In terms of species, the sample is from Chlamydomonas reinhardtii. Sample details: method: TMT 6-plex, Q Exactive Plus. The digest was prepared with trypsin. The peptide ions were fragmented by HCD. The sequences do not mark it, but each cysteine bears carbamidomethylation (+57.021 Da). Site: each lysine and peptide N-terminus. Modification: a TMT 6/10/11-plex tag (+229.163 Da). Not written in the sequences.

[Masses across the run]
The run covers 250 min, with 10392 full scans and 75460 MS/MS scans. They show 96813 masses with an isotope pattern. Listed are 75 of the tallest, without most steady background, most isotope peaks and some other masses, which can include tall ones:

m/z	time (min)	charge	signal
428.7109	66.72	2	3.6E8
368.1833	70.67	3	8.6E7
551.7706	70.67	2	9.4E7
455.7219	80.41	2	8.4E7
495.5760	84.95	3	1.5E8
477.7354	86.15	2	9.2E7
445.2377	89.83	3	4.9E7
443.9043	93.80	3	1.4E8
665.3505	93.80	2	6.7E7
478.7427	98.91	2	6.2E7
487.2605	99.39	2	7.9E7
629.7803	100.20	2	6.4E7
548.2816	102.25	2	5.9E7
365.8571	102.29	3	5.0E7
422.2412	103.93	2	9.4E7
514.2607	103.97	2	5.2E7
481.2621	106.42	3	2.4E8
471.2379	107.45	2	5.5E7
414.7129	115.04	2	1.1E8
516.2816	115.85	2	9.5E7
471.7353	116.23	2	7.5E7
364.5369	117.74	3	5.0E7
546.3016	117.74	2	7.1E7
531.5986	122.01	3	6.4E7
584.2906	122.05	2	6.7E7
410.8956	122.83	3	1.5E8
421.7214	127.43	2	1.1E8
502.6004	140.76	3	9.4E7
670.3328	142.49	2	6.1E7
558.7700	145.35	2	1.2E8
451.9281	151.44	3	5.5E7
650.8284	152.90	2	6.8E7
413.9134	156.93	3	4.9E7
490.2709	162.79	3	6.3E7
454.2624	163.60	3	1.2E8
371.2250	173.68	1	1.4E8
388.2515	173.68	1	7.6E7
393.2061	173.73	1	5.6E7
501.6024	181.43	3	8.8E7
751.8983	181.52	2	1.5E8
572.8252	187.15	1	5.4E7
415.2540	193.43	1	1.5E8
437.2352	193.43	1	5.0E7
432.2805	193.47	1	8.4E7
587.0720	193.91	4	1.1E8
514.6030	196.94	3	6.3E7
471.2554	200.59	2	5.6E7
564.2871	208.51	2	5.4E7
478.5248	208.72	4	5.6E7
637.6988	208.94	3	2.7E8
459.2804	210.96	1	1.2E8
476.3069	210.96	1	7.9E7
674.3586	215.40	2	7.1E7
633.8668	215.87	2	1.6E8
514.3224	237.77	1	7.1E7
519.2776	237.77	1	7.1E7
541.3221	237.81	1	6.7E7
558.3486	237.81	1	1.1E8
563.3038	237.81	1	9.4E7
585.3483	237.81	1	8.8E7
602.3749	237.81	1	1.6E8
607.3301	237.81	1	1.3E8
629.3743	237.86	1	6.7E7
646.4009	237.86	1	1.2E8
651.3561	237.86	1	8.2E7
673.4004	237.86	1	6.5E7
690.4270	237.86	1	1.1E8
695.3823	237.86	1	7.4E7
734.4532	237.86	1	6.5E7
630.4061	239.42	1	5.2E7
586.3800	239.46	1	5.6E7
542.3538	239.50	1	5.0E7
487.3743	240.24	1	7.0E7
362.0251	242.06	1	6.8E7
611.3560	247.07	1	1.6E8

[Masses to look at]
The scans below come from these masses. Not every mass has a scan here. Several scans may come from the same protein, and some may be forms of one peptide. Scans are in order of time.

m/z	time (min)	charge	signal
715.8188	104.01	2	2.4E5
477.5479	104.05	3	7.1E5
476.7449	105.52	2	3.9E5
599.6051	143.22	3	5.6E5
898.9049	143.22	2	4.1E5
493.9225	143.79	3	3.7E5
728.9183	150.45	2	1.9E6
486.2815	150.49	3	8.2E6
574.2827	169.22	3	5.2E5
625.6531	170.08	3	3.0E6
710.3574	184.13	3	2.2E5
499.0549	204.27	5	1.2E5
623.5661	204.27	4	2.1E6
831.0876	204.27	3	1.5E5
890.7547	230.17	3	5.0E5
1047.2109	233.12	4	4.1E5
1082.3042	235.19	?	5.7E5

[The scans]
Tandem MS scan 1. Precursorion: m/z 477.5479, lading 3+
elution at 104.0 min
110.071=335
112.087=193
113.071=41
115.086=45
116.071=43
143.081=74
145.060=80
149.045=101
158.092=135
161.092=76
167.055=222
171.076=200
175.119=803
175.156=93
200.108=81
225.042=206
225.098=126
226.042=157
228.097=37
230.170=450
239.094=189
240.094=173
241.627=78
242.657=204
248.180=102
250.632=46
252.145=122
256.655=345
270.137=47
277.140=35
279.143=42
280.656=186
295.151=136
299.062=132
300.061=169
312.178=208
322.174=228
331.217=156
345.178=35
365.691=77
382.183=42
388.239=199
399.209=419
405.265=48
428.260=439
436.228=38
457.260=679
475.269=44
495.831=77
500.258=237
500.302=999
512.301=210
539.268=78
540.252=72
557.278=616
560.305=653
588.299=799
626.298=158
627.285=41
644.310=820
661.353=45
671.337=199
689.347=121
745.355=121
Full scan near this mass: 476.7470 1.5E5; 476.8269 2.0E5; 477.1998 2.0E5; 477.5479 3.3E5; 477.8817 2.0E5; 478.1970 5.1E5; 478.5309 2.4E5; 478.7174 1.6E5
Ranked matches:
#1 TGS[+79.9663]MTSGTSHR, probability 0.98
Labelled peaks: 175.119 [y1] | 312.178 [y2] | 399.209 [y3] | 200.108 [y3++] | 500.258 [y4] | 250.632 [y4++] | 557.278 [y5] | 279.143 [y5++] | 644.310 [y6] | 745.355 [y7] | 331.217 [b1] | 388.239 [b2] | 158.092 [y1-NH3] | 295.151 [y2-NH3] | 382.183 [y3-NH3] | 241.627 [y4-H2O++] | 539.268 [y5-H2O] | 540.252 [y5-NH3] | 270.137 [y5-H2O++] | 626.298 [y6-H2O] | 627.285 [y6-NH3] | 457.260 [b3-H3PO4] | 588.299 [b4-H3PO4] | 689.347 [b5-H3PO4] | 145.060 [internal-SG] | 225.098 [internal-SH] | 110.071 [imm. H] | 112.087 [imm. R-NH3] | 230.170 [intact tag]

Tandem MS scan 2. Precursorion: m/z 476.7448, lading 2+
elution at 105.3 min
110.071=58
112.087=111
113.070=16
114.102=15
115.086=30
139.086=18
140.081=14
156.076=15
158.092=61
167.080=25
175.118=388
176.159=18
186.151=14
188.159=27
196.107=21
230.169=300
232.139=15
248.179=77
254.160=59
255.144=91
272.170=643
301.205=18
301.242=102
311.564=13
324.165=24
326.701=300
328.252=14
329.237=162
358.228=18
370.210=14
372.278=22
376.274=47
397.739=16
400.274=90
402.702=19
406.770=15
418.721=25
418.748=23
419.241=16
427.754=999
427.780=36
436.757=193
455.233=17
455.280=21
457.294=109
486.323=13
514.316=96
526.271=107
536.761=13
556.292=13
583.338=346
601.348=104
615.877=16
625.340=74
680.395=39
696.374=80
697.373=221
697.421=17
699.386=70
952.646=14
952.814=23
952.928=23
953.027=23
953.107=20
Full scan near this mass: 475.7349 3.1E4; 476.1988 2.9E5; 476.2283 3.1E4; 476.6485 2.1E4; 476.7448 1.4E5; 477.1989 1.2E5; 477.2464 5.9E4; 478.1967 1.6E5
Ranked matches:
#1 VAGGS[+79.9663]PR, probability 0.85
Labelled peaks: 175.118 [y1] | 272.170 [y2] | 329.237 [b1] | 400.274 [b2] | 457.294 [b3] | 514.316 [b4] | 158.092 [y1-NH3] | 254.160 [y2-H2O] | 255.144 [y2-NH3] | 455.233 [y5-H3PO4] | 526.271 [y6-H3PO4] | 583.338 [b5-H3PO4] | 680.395 [b6-H3PO4] | 301.242 [a1] | 372.278 [a2] | 486.323 [a4] | 427.754 [prec-H3PO4++] | 112.087 [imm. R-NH3] | 230.169 [intact tag]

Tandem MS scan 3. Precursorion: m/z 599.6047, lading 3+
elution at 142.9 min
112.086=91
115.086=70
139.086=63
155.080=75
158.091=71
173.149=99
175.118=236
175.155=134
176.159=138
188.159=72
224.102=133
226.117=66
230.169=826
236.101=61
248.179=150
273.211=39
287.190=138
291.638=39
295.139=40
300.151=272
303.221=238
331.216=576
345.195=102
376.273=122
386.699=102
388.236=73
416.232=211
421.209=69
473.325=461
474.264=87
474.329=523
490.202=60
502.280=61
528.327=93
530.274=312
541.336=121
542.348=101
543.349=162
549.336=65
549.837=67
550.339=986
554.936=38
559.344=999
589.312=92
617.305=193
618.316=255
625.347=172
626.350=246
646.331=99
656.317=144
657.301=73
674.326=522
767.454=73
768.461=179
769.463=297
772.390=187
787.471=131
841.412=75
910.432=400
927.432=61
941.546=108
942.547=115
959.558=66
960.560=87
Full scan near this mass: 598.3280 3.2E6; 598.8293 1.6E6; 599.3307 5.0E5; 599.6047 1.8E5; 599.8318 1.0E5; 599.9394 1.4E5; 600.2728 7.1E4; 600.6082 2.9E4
Ranked matches:
#1 DANSGPSS[+79.9663]PGGSAVER, probability 0.95
Labelled peaks: 175.118 [y1] | 474.264 [y4] | 618.316 [y6] | 772.390 [y8] | 386.699 [y8++] | 345.195 [b1] | 416.232 [b2] | 530.274 [b3] | 617.305 [b4] | 674.326 [b5] | 158.091 [y1-NH3] | 841.412 [y9-H3PO4] | 421.209 [y9-H3PO4++] | 656.317 [b5-H2O] | 657.301 [b5-NH3] | 927.432 [b8-H3PO4] | 388.236 [a2] | 502.280 [a3] | 589.312 [a4] | 646.331 [a5] | 300.151 [internal-AVE] | 112.086 [imm. R-NH3] | 230.169 [intact tag]

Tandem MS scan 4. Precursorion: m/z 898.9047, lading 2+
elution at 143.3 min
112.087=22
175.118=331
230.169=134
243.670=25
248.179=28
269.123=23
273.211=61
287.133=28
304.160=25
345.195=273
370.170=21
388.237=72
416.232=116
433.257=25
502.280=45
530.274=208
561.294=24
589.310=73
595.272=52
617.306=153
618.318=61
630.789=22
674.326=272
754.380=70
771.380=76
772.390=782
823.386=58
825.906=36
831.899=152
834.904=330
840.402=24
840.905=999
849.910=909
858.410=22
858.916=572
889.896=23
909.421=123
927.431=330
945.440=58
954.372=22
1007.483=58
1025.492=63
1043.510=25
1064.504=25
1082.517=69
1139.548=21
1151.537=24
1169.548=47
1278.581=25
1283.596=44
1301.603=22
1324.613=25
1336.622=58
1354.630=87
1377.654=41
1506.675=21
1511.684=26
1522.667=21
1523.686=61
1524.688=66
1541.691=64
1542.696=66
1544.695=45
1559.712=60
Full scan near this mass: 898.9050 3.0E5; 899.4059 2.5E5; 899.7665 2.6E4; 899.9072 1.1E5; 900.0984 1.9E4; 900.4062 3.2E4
Same neutral mass as scan 3, in a different charge state and at about the same time. Shared peaks include that scan's b1, b2, b3, b4, b5, y1, y6 and y8.
Ranked matches:
#1 DANSGPSS[+79.9663]PGGSAVER, probability 0.99
Labelled peaks: 175.118 [y1] | 304.160 [y2] | 561.294 [y5] | 618.318 [y6] | 772.390 [y8] | 345.195 [b1] | 416.232 [b2] | 530.274 [b3] | 617.306 [b4] | 674.326 [b5] | 771.380 [b6] | 858.410 [b7] | 287.133 [y2-NH3] | 754.380 [y8-H2O] | 1025.492 [y11-H3PO4] | 1082.517 [y12-H3PO4] | 1169.548 [y13-H3PO4] | 1283.596 [y14-H3PO4] | 1354.630 [y15-H3PO4] | 840.402 [b7-H2O] | 927.431 [b8-H3PO4] | 388.237 [a2] | 502.280 [a3] | 589.310 [a4] | 849.910 [prec-H3PO4++] | 889.896 [prec-H2O++] | 370.170 [internal-PGGSA] | 112.087 [imm. R-NH3] | 230.169 [intact tag]

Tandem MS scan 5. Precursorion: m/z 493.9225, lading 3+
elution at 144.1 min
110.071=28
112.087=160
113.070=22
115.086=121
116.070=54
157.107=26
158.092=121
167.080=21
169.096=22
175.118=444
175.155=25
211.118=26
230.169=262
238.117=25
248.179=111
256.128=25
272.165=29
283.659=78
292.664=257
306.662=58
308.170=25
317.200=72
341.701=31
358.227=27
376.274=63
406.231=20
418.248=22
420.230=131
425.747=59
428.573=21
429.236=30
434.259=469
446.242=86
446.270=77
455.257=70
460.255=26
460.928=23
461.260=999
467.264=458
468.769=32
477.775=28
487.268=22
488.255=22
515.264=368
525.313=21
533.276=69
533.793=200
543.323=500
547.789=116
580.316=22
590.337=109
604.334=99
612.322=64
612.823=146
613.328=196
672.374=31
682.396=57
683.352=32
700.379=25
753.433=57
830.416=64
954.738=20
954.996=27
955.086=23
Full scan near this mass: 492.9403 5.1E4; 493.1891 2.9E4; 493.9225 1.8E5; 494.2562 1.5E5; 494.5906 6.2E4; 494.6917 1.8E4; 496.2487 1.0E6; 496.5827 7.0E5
Ranked matches:
#1 SES[+79.9663]PARPSALR, probability 0.99
Labelled peaks: 175.118 [y1] | 446.270 [y4] | 543.323 [y5] | 272.165 [y5++] | 434.259 [y8++] | 317.200 [b1] | 446.242 [b2] | 157.107 [y1-H2O] | 158.092 [y1-NH3] | 525.313 [y5-H2O] | 682.396 [y6-NH3] | 341.701 [y6-NH3++] | 753.433 [y7-NH3] | 425.747 [y8-NH3++] | 468.769 [y9-H3PO4++] | 515.264 [b3-H3PO4] | 683.352 [b5-H3PO4] | 420.230 [b6-H3PO4++] | 547.789 [b9-H3PO4++] | 604.334 [b10-H3PO4++] | 418.248 [a2] | 461.260 [prec-H3PO4+++] | 169.096 [internal-PA] | 238.117 [internal-PSA-H2O] | 256.128 [internal-PSA] | 580.316 [internal-PARPSA] | 112.087 [imm. R-NH3] | 230.169 [intact tag]

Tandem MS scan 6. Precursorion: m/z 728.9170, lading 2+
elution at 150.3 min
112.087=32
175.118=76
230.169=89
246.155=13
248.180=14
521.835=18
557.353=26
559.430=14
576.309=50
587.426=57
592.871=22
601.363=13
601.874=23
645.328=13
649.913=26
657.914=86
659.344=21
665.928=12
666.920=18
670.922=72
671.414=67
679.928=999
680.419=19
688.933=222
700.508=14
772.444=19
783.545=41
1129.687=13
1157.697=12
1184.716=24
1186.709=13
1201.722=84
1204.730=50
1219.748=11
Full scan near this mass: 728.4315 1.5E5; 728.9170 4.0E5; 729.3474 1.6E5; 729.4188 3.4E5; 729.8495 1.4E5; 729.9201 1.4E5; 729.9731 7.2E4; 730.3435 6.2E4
Ranked matches:
#1 KLT[+79.9663]GTTAAR, probability 0.98
Labelled peaks: 175.118 [y1] | 246.155 [y2] | 576.309 [y6] | 587.426 [b1] | 700.508 [b2] | 659.344 [y7-H3PO4] | 783.545 [b3-H3PO4] | 521.835 [b6-H3PO4++] | 557.353 [b7-H3PO4++] | 592.871 [b8-H3PO4++] | 559.430 [a1] | 679.928 [prec-H3PO4++] | 112.087 [imm. R-NH3] | 230.169 [intact tag]

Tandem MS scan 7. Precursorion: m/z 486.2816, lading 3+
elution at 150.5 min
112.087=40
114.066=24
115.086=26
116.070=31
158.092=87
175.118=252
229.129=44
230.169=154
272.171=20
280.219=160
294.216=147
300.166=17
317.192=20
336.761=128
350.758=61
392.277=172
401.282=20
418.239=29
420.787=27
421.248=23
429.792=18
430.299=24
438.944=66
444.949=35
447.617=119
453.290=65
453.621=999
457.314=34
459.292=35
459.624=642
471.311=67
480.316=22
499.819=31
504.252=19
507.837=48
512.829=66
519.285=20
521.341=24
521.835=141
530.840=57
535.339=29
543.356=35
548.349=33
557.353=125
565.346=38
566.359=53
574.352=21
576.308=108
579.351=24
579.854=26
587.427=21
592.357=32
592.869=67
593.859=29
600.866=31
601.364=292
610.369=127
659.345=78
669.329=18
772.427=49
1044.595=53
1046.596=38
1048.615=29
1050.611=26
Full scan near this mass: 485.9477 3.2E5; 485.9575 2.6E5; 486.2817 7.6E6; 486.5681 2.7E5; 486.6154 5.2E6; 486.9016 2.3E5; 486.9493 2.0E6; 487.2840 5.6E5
Same neutral mass as scan 6, in a different charge state and at about the same time. The peaks in common include that scan's b1, y1 and y6.
Ranked matches:
#1 KLT[+79.9663]GTTAAR, probability 0.99
Labelled peaks: 175.118 [y1] | 317.192 [y3] | 418.239 [y4] | 519.285 [y5] | 576.308 [y6] | 587.427 [b1] | 294.216 [b1++] | 350.758 [b2++] | 158.092 [y1-NH3] | 229.129 [y2-NH3] | 300.166 [y3-NH3] | 659.345 [y7-H3PO4] | 772.427 [y8-H3PO4] | 392.277 [b3-H3PO4++] | 420.787 [b4-H3PO4++] | 471.311 [b5-H3PO4++] | 521.835 [b6-H3PO4++] | 557.353 [b7-H3PO4++] | 592.869 [b8-H3PO4++] | 453.621 [prec-H3PO4+++] | 112.087 [imm. R-NH3] | 230.169 [intact tag]

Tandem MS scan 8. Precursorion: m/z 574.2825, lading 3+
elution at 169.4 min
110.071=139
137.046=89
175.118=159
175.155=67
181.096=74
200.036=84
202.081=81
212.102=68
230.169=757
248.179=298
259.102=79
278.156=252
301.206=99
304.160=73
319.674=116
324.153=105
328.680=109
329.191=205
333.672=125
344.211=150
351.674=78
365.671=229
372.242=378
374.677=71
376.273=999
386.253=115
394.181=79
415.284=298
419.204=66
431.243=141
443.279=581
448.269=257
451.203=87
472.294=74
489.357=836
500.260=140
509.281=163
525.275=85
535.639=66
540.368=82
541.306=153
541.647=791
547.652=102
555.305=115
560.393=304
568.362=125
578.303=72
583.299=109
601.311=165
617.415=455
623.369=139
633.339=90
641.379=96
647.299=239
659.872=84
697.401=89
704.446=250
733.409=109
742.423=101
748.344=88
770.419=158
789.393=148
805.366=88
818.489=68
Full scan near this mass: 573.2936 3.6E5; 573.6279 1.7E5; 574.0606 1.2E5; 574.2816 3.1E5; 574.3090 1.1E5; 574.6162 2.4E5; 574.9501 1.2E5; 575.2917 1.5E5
Ranked matches:
#1 SGGS[+79.9663]M[+15.9949]TGNSGALK, probability 0.95
Labelled peaks: 376.273 [y1] | 489.357 [y2] | 560.393 [y3] | 617.415 [y4] | 704.446 [y5] | 818.489 [y6] | 431.243 [b3] | 344.211 [y5-NH3++] | 500.260 [b4-H3PO4] | 647.299 [b5-H3PO4] | 748.344 [b6-H3PO4] | 805.366 [b7-H3PO4] | 259.102 [internal-GNS] | 230.169 [intact tag]

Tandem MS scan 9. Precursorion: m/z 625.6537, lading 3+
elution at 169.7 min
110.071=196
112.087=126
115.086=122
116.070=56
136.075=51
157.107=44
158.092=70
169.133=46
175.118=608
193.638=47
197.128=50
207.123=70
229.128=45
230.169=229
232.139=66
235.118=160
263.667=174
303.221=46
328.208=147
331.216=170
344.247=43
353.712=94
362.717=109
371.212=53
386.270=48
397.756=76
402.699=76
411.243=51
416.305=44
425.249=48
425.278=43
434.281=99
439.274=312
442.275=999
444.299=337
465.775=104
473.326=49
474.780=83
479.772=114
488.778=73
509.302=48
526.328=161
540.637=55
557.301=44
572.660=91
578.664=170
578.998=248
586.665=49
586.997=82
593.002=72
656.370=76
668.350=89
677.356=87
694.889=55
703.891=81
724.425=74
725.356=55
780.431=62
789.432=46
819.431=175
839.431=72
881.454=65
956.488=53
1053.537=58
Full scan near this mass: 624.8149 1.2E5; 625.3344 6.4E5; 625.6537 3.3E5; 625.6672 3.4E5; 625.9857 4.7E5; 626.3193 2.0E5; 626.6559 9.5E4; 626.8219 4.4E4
Ranked matches:
#1 RAS[+79.9663]PTPHYVDPVAR, probability 0.98
Labelled peaks: 175.118 [y1] | 442.275 [y4] | 557.301 [y5] | 656.370 [y6] | 819.431 [y7] | 956.488 [y8] | 1053.537 [y9] | 386.270 [b1] | 193.638 [b1++] | 157.107 [y1-H2O] | 158.092 [y1-NH3] | 229.128 [y2-NH3] | 425.249 [y4-NH3] | 526.328 [b3-H3PO4] | 263.667 [b3-H3PO4++] | 724.425 [b5-H3PO4] | 362.717 [b5-H3PO4++] | 402.699 [b5-H2O++] | 411.243 [b6-H3PO4++] | 479.772 [b7-H3PO4++] | 668.350 [b10-H3PO4++] | 169.133 [internal-PV-CO] | 197.128 [internal-PV] | 207.123 [internal-PH-CO] | 235.118 [internal-PH] | 110.071 [imm. H] | 112.087 [imm. R-NH3] | 136.075 [imm. Y] | 230.169 [intact tag]

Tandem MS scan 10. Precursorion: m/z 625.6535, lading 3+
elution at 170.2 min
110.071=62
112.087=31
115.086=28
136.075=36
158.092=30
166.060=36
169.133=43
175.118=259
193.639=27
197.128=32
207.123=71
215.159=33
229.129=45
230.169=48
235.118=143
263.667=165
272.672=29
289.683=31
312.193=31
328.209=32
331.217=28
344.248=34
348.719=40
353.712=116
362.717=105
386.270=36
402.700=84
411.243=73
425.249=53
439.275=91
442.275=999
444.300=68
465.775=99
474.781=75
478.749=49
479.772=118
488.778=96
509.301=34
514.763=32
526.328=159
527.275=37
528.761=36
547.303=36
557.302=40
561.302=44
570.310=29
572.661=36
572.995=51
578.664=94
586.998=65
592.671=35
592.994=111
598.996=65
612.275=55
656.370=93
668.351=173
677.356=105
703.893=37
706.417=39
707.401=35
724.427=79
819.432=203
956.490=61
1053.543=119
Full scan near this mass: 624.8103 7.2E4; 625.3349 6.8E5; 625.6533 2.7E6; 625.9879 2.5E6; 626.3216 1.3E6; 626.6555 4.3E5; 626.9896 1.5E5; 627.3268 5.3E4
Same precursor as scan 9. Recurring here: scan 9's b1++, y1, y4, y5, y6, y7, y8 and y9.
Ranked matches:
#1 RAS[+79.9663]PTPHYVDPVAR, probability 0.98
Labelled peaks: 175.118 [y1] | 442.275 [y4] | 557.302 [y5] | 656.370 [y6] | 819.432 [y7] | 956.490 [y8] | 478.749 [y8++] | 1053.543 [y9] | 527.275 [y9++] | 386.270 [b1] | 193.639 [b1++] | 528.761 [b7++] | 158.092 [y1-NH3] | 229.129 [y2-NH3] | 425.249 [y4-NH3] | 526.328 [b3-H3PO4] | 263.667 [b3-H3PO4++] | 312.193 [b4-H3PO4++] | 724.427 [b5-H3PO4] | 362.717 [b5-H3PO4++] | 402.700 [b5-H2O++] | 411.243 [b6-H3PO4++] | 479.772 [b7-H3PO4++] | 561.302 [b8-H3PO4++] | 668.351 [b10-H3PO4++] | 592.994 [prec-H3PO4+++] | 169.133 [internal-PV-CO] | 197.128 [internal-PV] | 207.123 [internal-PH-CO] | 235.118 [internal-PH] | 612.275 [internal-PHYVD] | 110.071 [imm. H] | 112.087 [imm. R-NH3] | 136.075 [imm. Y] | 230.169 [intact tag]

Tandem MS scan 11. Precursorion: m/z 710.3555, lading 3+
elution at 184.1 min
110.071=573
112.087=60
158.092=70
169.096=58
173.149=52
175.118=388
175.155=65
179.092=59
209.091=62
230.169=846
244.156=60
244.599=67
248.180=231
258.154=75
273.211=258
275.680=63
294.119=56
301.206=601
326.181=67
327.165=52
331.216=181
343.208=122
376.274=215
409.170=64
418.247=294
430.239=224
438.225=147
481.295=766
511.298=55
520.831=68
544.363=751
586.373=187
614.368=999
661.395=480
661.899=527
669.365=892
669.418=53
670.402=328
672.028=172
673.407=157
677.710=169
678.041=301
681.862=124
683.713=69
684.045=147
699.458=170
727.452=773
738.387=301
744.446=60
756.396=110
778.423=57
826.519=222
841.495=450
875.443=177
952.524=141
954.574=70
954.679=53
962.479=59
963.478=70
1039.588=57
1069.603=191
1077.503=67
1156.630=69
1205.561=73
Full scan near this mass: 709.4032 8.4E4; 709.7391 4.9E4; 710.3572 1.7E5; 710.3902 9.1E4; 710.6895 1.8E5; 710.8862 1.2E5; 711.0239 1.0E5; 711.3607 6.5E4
Ranked matches:
#1 TSPVIVQDSHS[+79.9663]PAASPAR, probability 0.99
Labelled peaks: 175.118 [y1] | 343.208 [y3] | 430.239 [y4] | 669.365 [y7] | 331.216 [b1] | 418.247 [b2] | 614.368 [b4] | 727.452 [b5] | 826.519 [b6] | 954.574 [b7] | 1069.603 [b8] | 1156.630 [b9] | 158.092 [y1-NH3] | 326.181 [y3-NH3] | 738.387 [y8-H3PO4] | 875.443 [y9-H3PO4] | 438.225 [y9-H3PO4++] | 962.479 [y10-H3PO4] | 1077.503 [y11-H3PO4] | 1205.561 [y12-H3PO4] | 681.862 [b11-H3PO4++] | 586.373 [a4] | 699.458 [a5] | 169.096 [internal-PA] | 327.165 [internal-PAAS] | 110.071 [imm. H] | 112.087 [imm. R-NH3] | 230.169 [intact tag] | 963.478 [y10-H3PO4 M+1]

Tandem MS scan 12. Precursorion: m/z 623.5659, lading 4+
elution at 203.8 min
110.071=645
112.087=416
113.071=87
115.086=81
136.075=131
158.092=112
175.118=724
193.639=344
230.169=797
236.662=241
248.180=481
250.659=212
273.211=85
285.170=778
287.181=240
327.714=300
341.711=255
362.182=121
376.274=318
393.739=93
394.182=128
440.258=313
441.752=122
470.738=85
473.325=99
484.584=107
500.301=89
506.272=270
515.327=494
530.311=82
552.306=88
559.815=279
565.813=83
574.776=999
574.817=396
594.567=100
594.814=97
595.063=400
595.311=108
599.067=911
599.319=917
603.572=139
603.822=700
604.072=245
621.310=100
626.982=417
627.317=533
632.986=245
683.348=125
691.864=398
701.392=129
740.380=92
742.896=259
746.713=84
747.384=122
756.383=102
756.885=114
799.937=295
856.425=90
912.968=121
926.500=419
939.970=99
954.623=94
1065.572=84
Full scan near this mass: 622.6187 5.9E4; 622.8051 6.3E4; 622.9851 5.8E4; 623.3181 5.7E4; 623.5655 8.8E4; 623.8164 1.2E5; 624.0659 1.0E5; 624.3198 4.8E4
Ranked matches:
#1 RNS[+79.9663]LAEEHYRPQADILNR, probability 0.99
Labelled peaks: 175.118 [y1] | 515.327 [y4] | 701.392 [y6] | 926.500 [y8] | 691.864 [y11++] | 756.383 [y12++] | 856.425 [y14++] | 912.968 [y15++] | 193.639 [b1++] | 250.659 [b2++] | 158.092 [y1-NH3] | 1065.572 [y9-NH3] | 683.348 [y11-NH3++] | 747.384 [y12-H2O++] | 285.170 [b3-H3PO4++] | 341.711 [b4-H3PO4++] | 441.752 [b6-H3PO4++] | 506.272 [b7-H3PO4++] | 939.970 [b14-H3PO4++] | 599.067 [prec-H3PO4++++] | 110.071 [imm. H] | 112.087 [imm. R-NH3] | 136.075 [imm. Y] | 230.169 [intact tag] | 599.319 [prec-H3PO4++++ M+1] | 756.885 [y12++ M+1]

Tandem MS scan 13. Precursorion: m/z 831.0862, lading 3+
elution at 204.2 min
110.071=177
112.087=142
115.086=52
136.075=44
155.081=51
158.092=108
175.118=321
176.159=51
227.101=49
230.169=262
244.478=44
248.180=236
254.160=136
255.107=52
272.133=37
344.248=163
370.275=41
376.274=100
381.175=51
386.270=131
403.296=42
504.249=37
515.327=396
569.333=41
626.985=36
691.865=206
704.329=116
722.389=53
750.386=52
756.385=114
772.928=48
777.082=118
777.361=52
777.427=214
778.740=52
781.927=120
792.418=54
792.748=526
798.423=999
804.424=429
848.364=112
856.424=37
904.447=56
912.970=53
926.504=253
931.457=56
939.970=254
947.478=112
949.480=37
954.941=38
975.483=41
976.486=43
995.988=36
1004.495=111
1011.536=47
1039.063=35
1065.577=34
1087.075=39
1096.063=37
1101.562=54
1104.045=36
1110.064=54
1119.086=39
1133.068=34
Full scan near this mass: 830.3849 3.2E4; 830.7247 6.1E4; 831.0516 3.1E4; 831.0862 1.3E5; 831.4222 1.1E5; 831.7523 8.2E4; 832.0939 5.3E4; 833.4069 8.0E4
Same neutral mass as scan 12, in a different charge state and at about the same time. Recurring here: scan 12's y1, y4, y8, y11++, y12++, y14++ and y15++.
Ranked matches:
#1 RNS[+79.9663]LAEEHYRPQADILNR, probability 0.99
Labelled peaks: 175.118 [y1] | 515.327 [y4] | 926.504 [y8] | 691.865 [y11++] | 756.385 [y12++] | 856.424 [y14++] | 912.970 [y15++] | 386.270 [b1] | 158.092 [y1-NH3] | 272.133 [y2-NH3] | 1065.577 [y9-NH3] | 904.447 [y15-NH3++] | 947.478 [y16-H3PO4++] | 1004.495 [y17-H3PO4++] | 569.333 [b3-H3PO4] | 1011.536 [b7-H3PO4] | 939.970 [b14-H3PO4++] | 1110.064 [b17-H3PO4++] | 798.423 [prec-H3PO4+++] | 254.160 [internal-RP] | 110.071 [imm. H] | 112.087 [imm. R-NH3] | 136.075 [imm. Y] | 230.169 [intact tag]

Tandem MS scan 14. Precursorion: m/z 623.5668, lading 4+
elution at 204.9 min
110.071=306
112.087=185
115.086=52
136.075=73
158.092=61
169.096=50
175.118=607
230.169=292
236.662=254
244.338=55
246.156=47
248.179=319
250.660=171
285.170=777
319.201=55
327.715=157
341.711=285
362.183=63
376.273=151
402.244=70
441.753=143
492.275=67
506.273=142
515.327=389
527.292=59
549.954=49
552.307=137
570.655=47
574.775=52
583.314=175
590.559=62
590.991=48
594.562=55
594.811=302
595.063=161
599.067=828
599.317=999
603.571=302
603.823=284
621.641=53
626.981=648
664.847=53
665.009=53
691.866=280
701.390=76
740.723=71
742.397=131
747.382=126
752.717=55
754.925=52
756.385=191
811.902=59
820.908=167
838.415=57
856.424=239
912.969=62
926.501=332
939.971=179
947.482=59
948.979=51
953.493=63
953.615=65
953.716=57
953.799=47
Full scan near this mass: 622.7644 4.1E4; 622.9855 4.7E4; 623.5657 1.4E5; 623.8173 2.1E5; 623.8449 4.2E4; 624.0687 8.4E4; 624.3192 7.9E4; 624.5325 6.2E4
Same neutral mass as scan 13, at another charge. Shared peaks include scan 13's y1, y4, y8, y11++, y12++, y14++ and y15++.
Ranked matches:
#1 RNS[+79.9663]LAEEHYRPQADILNR, probability 0.99
Labelled peaks: 175.118 [y1] | 402.244 [y3] | 515.327 [y4] | 701.390 [y6] | 926.501 [y8] | 691.866 [y11++] | 756.385 [y12++] | 820.908 [y13++] | 856.424 [y14++] | 912.969 [y15++] | 250.660 [b2++] | 158.092 [y1-NH3] | 747.382 [y12-H2O++] | 811.902 [y13-H2O++] | 947.482 [y16-H3PO4++] | 285.170 [b3-H3PO4++] | 341.711 [b4-H3PO4++] | 441.753 [b6-H3PO4++] | 506.273 [b7-H3PO4++] | 939.971 [b14-H3PO4++] | 599.067 [prec-H3PO4++++] | 110.071 [imm. H] | 112.087 [imm. R-NH3] | 136.075 [imm. Y] | 230.169 [intact tag] | 599.317 [prec-H3PO4++++ M+1]

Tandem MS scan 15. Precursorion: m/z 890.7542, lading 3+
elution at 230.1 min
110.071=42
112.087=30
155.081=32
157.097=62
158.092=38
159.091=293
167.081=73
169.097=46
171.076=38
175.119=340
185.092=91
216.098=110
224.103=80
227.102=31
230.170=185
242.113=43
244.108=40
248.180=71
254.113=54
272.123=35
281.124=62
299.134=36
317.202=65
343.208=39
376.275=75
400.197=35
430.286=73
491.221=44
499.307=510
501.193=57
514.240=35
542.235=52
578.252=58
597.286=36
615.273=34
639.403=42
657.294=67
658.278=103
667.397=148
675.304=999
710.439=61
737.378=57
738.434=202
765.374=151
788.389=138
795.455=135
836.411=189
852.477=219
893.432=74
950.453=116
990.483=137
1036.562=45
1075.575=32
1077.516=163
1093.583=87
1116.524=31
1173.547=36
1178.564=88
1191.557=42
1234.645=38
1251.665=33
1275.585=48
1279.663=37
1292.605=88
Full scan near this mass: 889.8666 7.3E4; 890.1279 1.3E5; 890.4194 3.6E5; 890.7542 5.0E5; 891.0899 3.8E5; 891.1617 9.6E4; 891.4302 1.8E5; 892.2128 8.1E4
Ranked matches:
#1 SLS[+79.9663]PAAGGPSGWNTSTTLPSSNDR isolated at M+1, probability 0.99
Labelled peaks: 175.119 [y1] | 491.221 [y4] | 578.252 [y5] | 675.304 [y6] | 788.389 [y7] | 990.483 [y9] | 1077.516 [y10] | 1178.564 [y11] | 1292.605 [y12] | 317.202 [b1] | 430.286 [b2] | 597.286 [b3] | 765.374 [b5] | 836.411 [b6] | 893.432 [b7] | 950.453 [b8] | 1191.557 [b11] | 158.092 [y1-NH3] | 657.294 [y6-H2O] | 658.278 [y6-NH3] | 1275.585 [y12-NH3] | 499.307 [b3-H3PO4] | 667.397 [b5-H3PO4] | 738.434 [b6-H3PO4] | 795.455 [b7-H3PO4] | 852.477 [b8-H3PO4] | 1036.562 [b10-H3PO4] | 1116.524 [b10-H2O] | 1093.583 [b11-H3PO4] | 1173.547 [b11-H2O] | 1279.663 [b12-H3PO4] | 737.378 [a5] | 155.081 [internal-GP] | 157.097 [internal-PS-CO] | 167.081 [internal-PS-H2O] | 169.097 [internal-PA] | 185.092 [internal-PS] | 216.098 [internal-NT] | 224.103 [internal-GPS-H2O] | 242.113 [internal-GPS] | 244.108 [internal-GW] | 254.113 [internal-PSS-H2O] | 272.123 [internal-PSS] | 299.134 [internal-GGPS] | 501.193 [internal-PSSND] | 542.235 [internal-PSGWN] | 112.087 [imm. R-NH3] | 159.091 [imm. W] | 230.170 [intact tag]

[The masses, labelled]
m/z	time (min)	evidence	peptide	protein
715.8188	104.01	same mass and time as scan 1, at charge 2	TGS[+79.9663]MTSGTSHR	Uncharacterized protein (A0A2K3DQB9)
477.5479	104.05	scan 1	TGS[+79.9663]MTSGTSHR	Uncharacterized protein (A0A2K3DQB9)
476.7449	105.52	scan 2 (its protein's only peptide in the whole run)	VAGGS[+79.9663]PR	Guanylate cyclase domain-containing protein (A0A2K3DQP5) (rests on one peptide)
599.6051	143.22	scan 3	DANSGPSS[+79.9663]PGGSAVER	Uncharacterized protein (A0A2K3DQB9)
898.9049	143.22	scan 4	DANSGPSS[+79.9663]PGGSAVER	Uncharacterized protein (A0A2K3DQB9)
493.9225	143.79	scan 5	SES[+79.9663]PARPSALR	Uncharacterized protein (A0A2K3DQB9)
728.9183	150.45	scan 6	KLT[+79.9663]GTTAAR	Uncharacterized protein (A0A2K3CSS5)
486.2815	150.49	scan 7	KLT[+79.9663]GTTAAR	Uncharacterized protein (A0A2K3CSS5)
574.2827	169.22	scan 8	SGGS[+79.9663]M[+15.9949]TGNSGALK	Uncharacterized protein (A0A2K3DQB9)
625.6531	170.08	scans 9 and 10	RAS[+79.9663]PTPHYVDPVAR	Uncharacterized protein (A0A2K3CSS5)
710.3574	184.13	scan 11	TSPVIVQDSHS[+79.9663]PAASPAR	Uncharacterized protein (A0A2K3DQB9)
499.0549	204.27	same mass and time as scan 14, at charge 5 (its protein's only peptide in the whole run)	RNS[+79.9663]LAEEHYRPQADILNR	Ion transport domain-containing protein (A0A2K3CT75) (rests on one peptide)
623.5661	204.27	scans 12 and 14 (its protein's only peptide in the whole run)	RNS[+79.9663]LAEEHYRPQADILNR	Ion transport domain-containing protein (A0A2K3CT75) (rests on one peptide)
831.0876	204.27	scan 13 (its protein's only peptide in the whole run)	RNS[+79.9663]LAEEHYRPQADILNR	Ion transport domain-containing protein (A0A2K3CT75) (rests on one peptide)
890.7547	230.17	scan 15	SLS[+79.9663]PAAGGPSGWNTSTTLPSSNDR isolated at M+1	Uncharacterized protein (A0A2K3CSS5)
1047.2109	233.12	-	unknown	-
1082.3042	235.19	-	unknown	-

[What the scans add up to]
- Scans 1, 3, 4, 5, 8 and 11: 5 peptides of Uncharacterized protein (CHLRE_06g291850v5, A0A2K3DQB9). These scans cover residues 44-61, 69-79, 116-126 and 158-186 of its 860 residues.
- Scans 6, 7, 9, 10 and 15: 3 peptides of Uncharacterized protein (CHLRE_16g650450v5, A0A2K3CSS5). These scans cover residues 67-75, 86-109 and 128-141 of its 233 residues.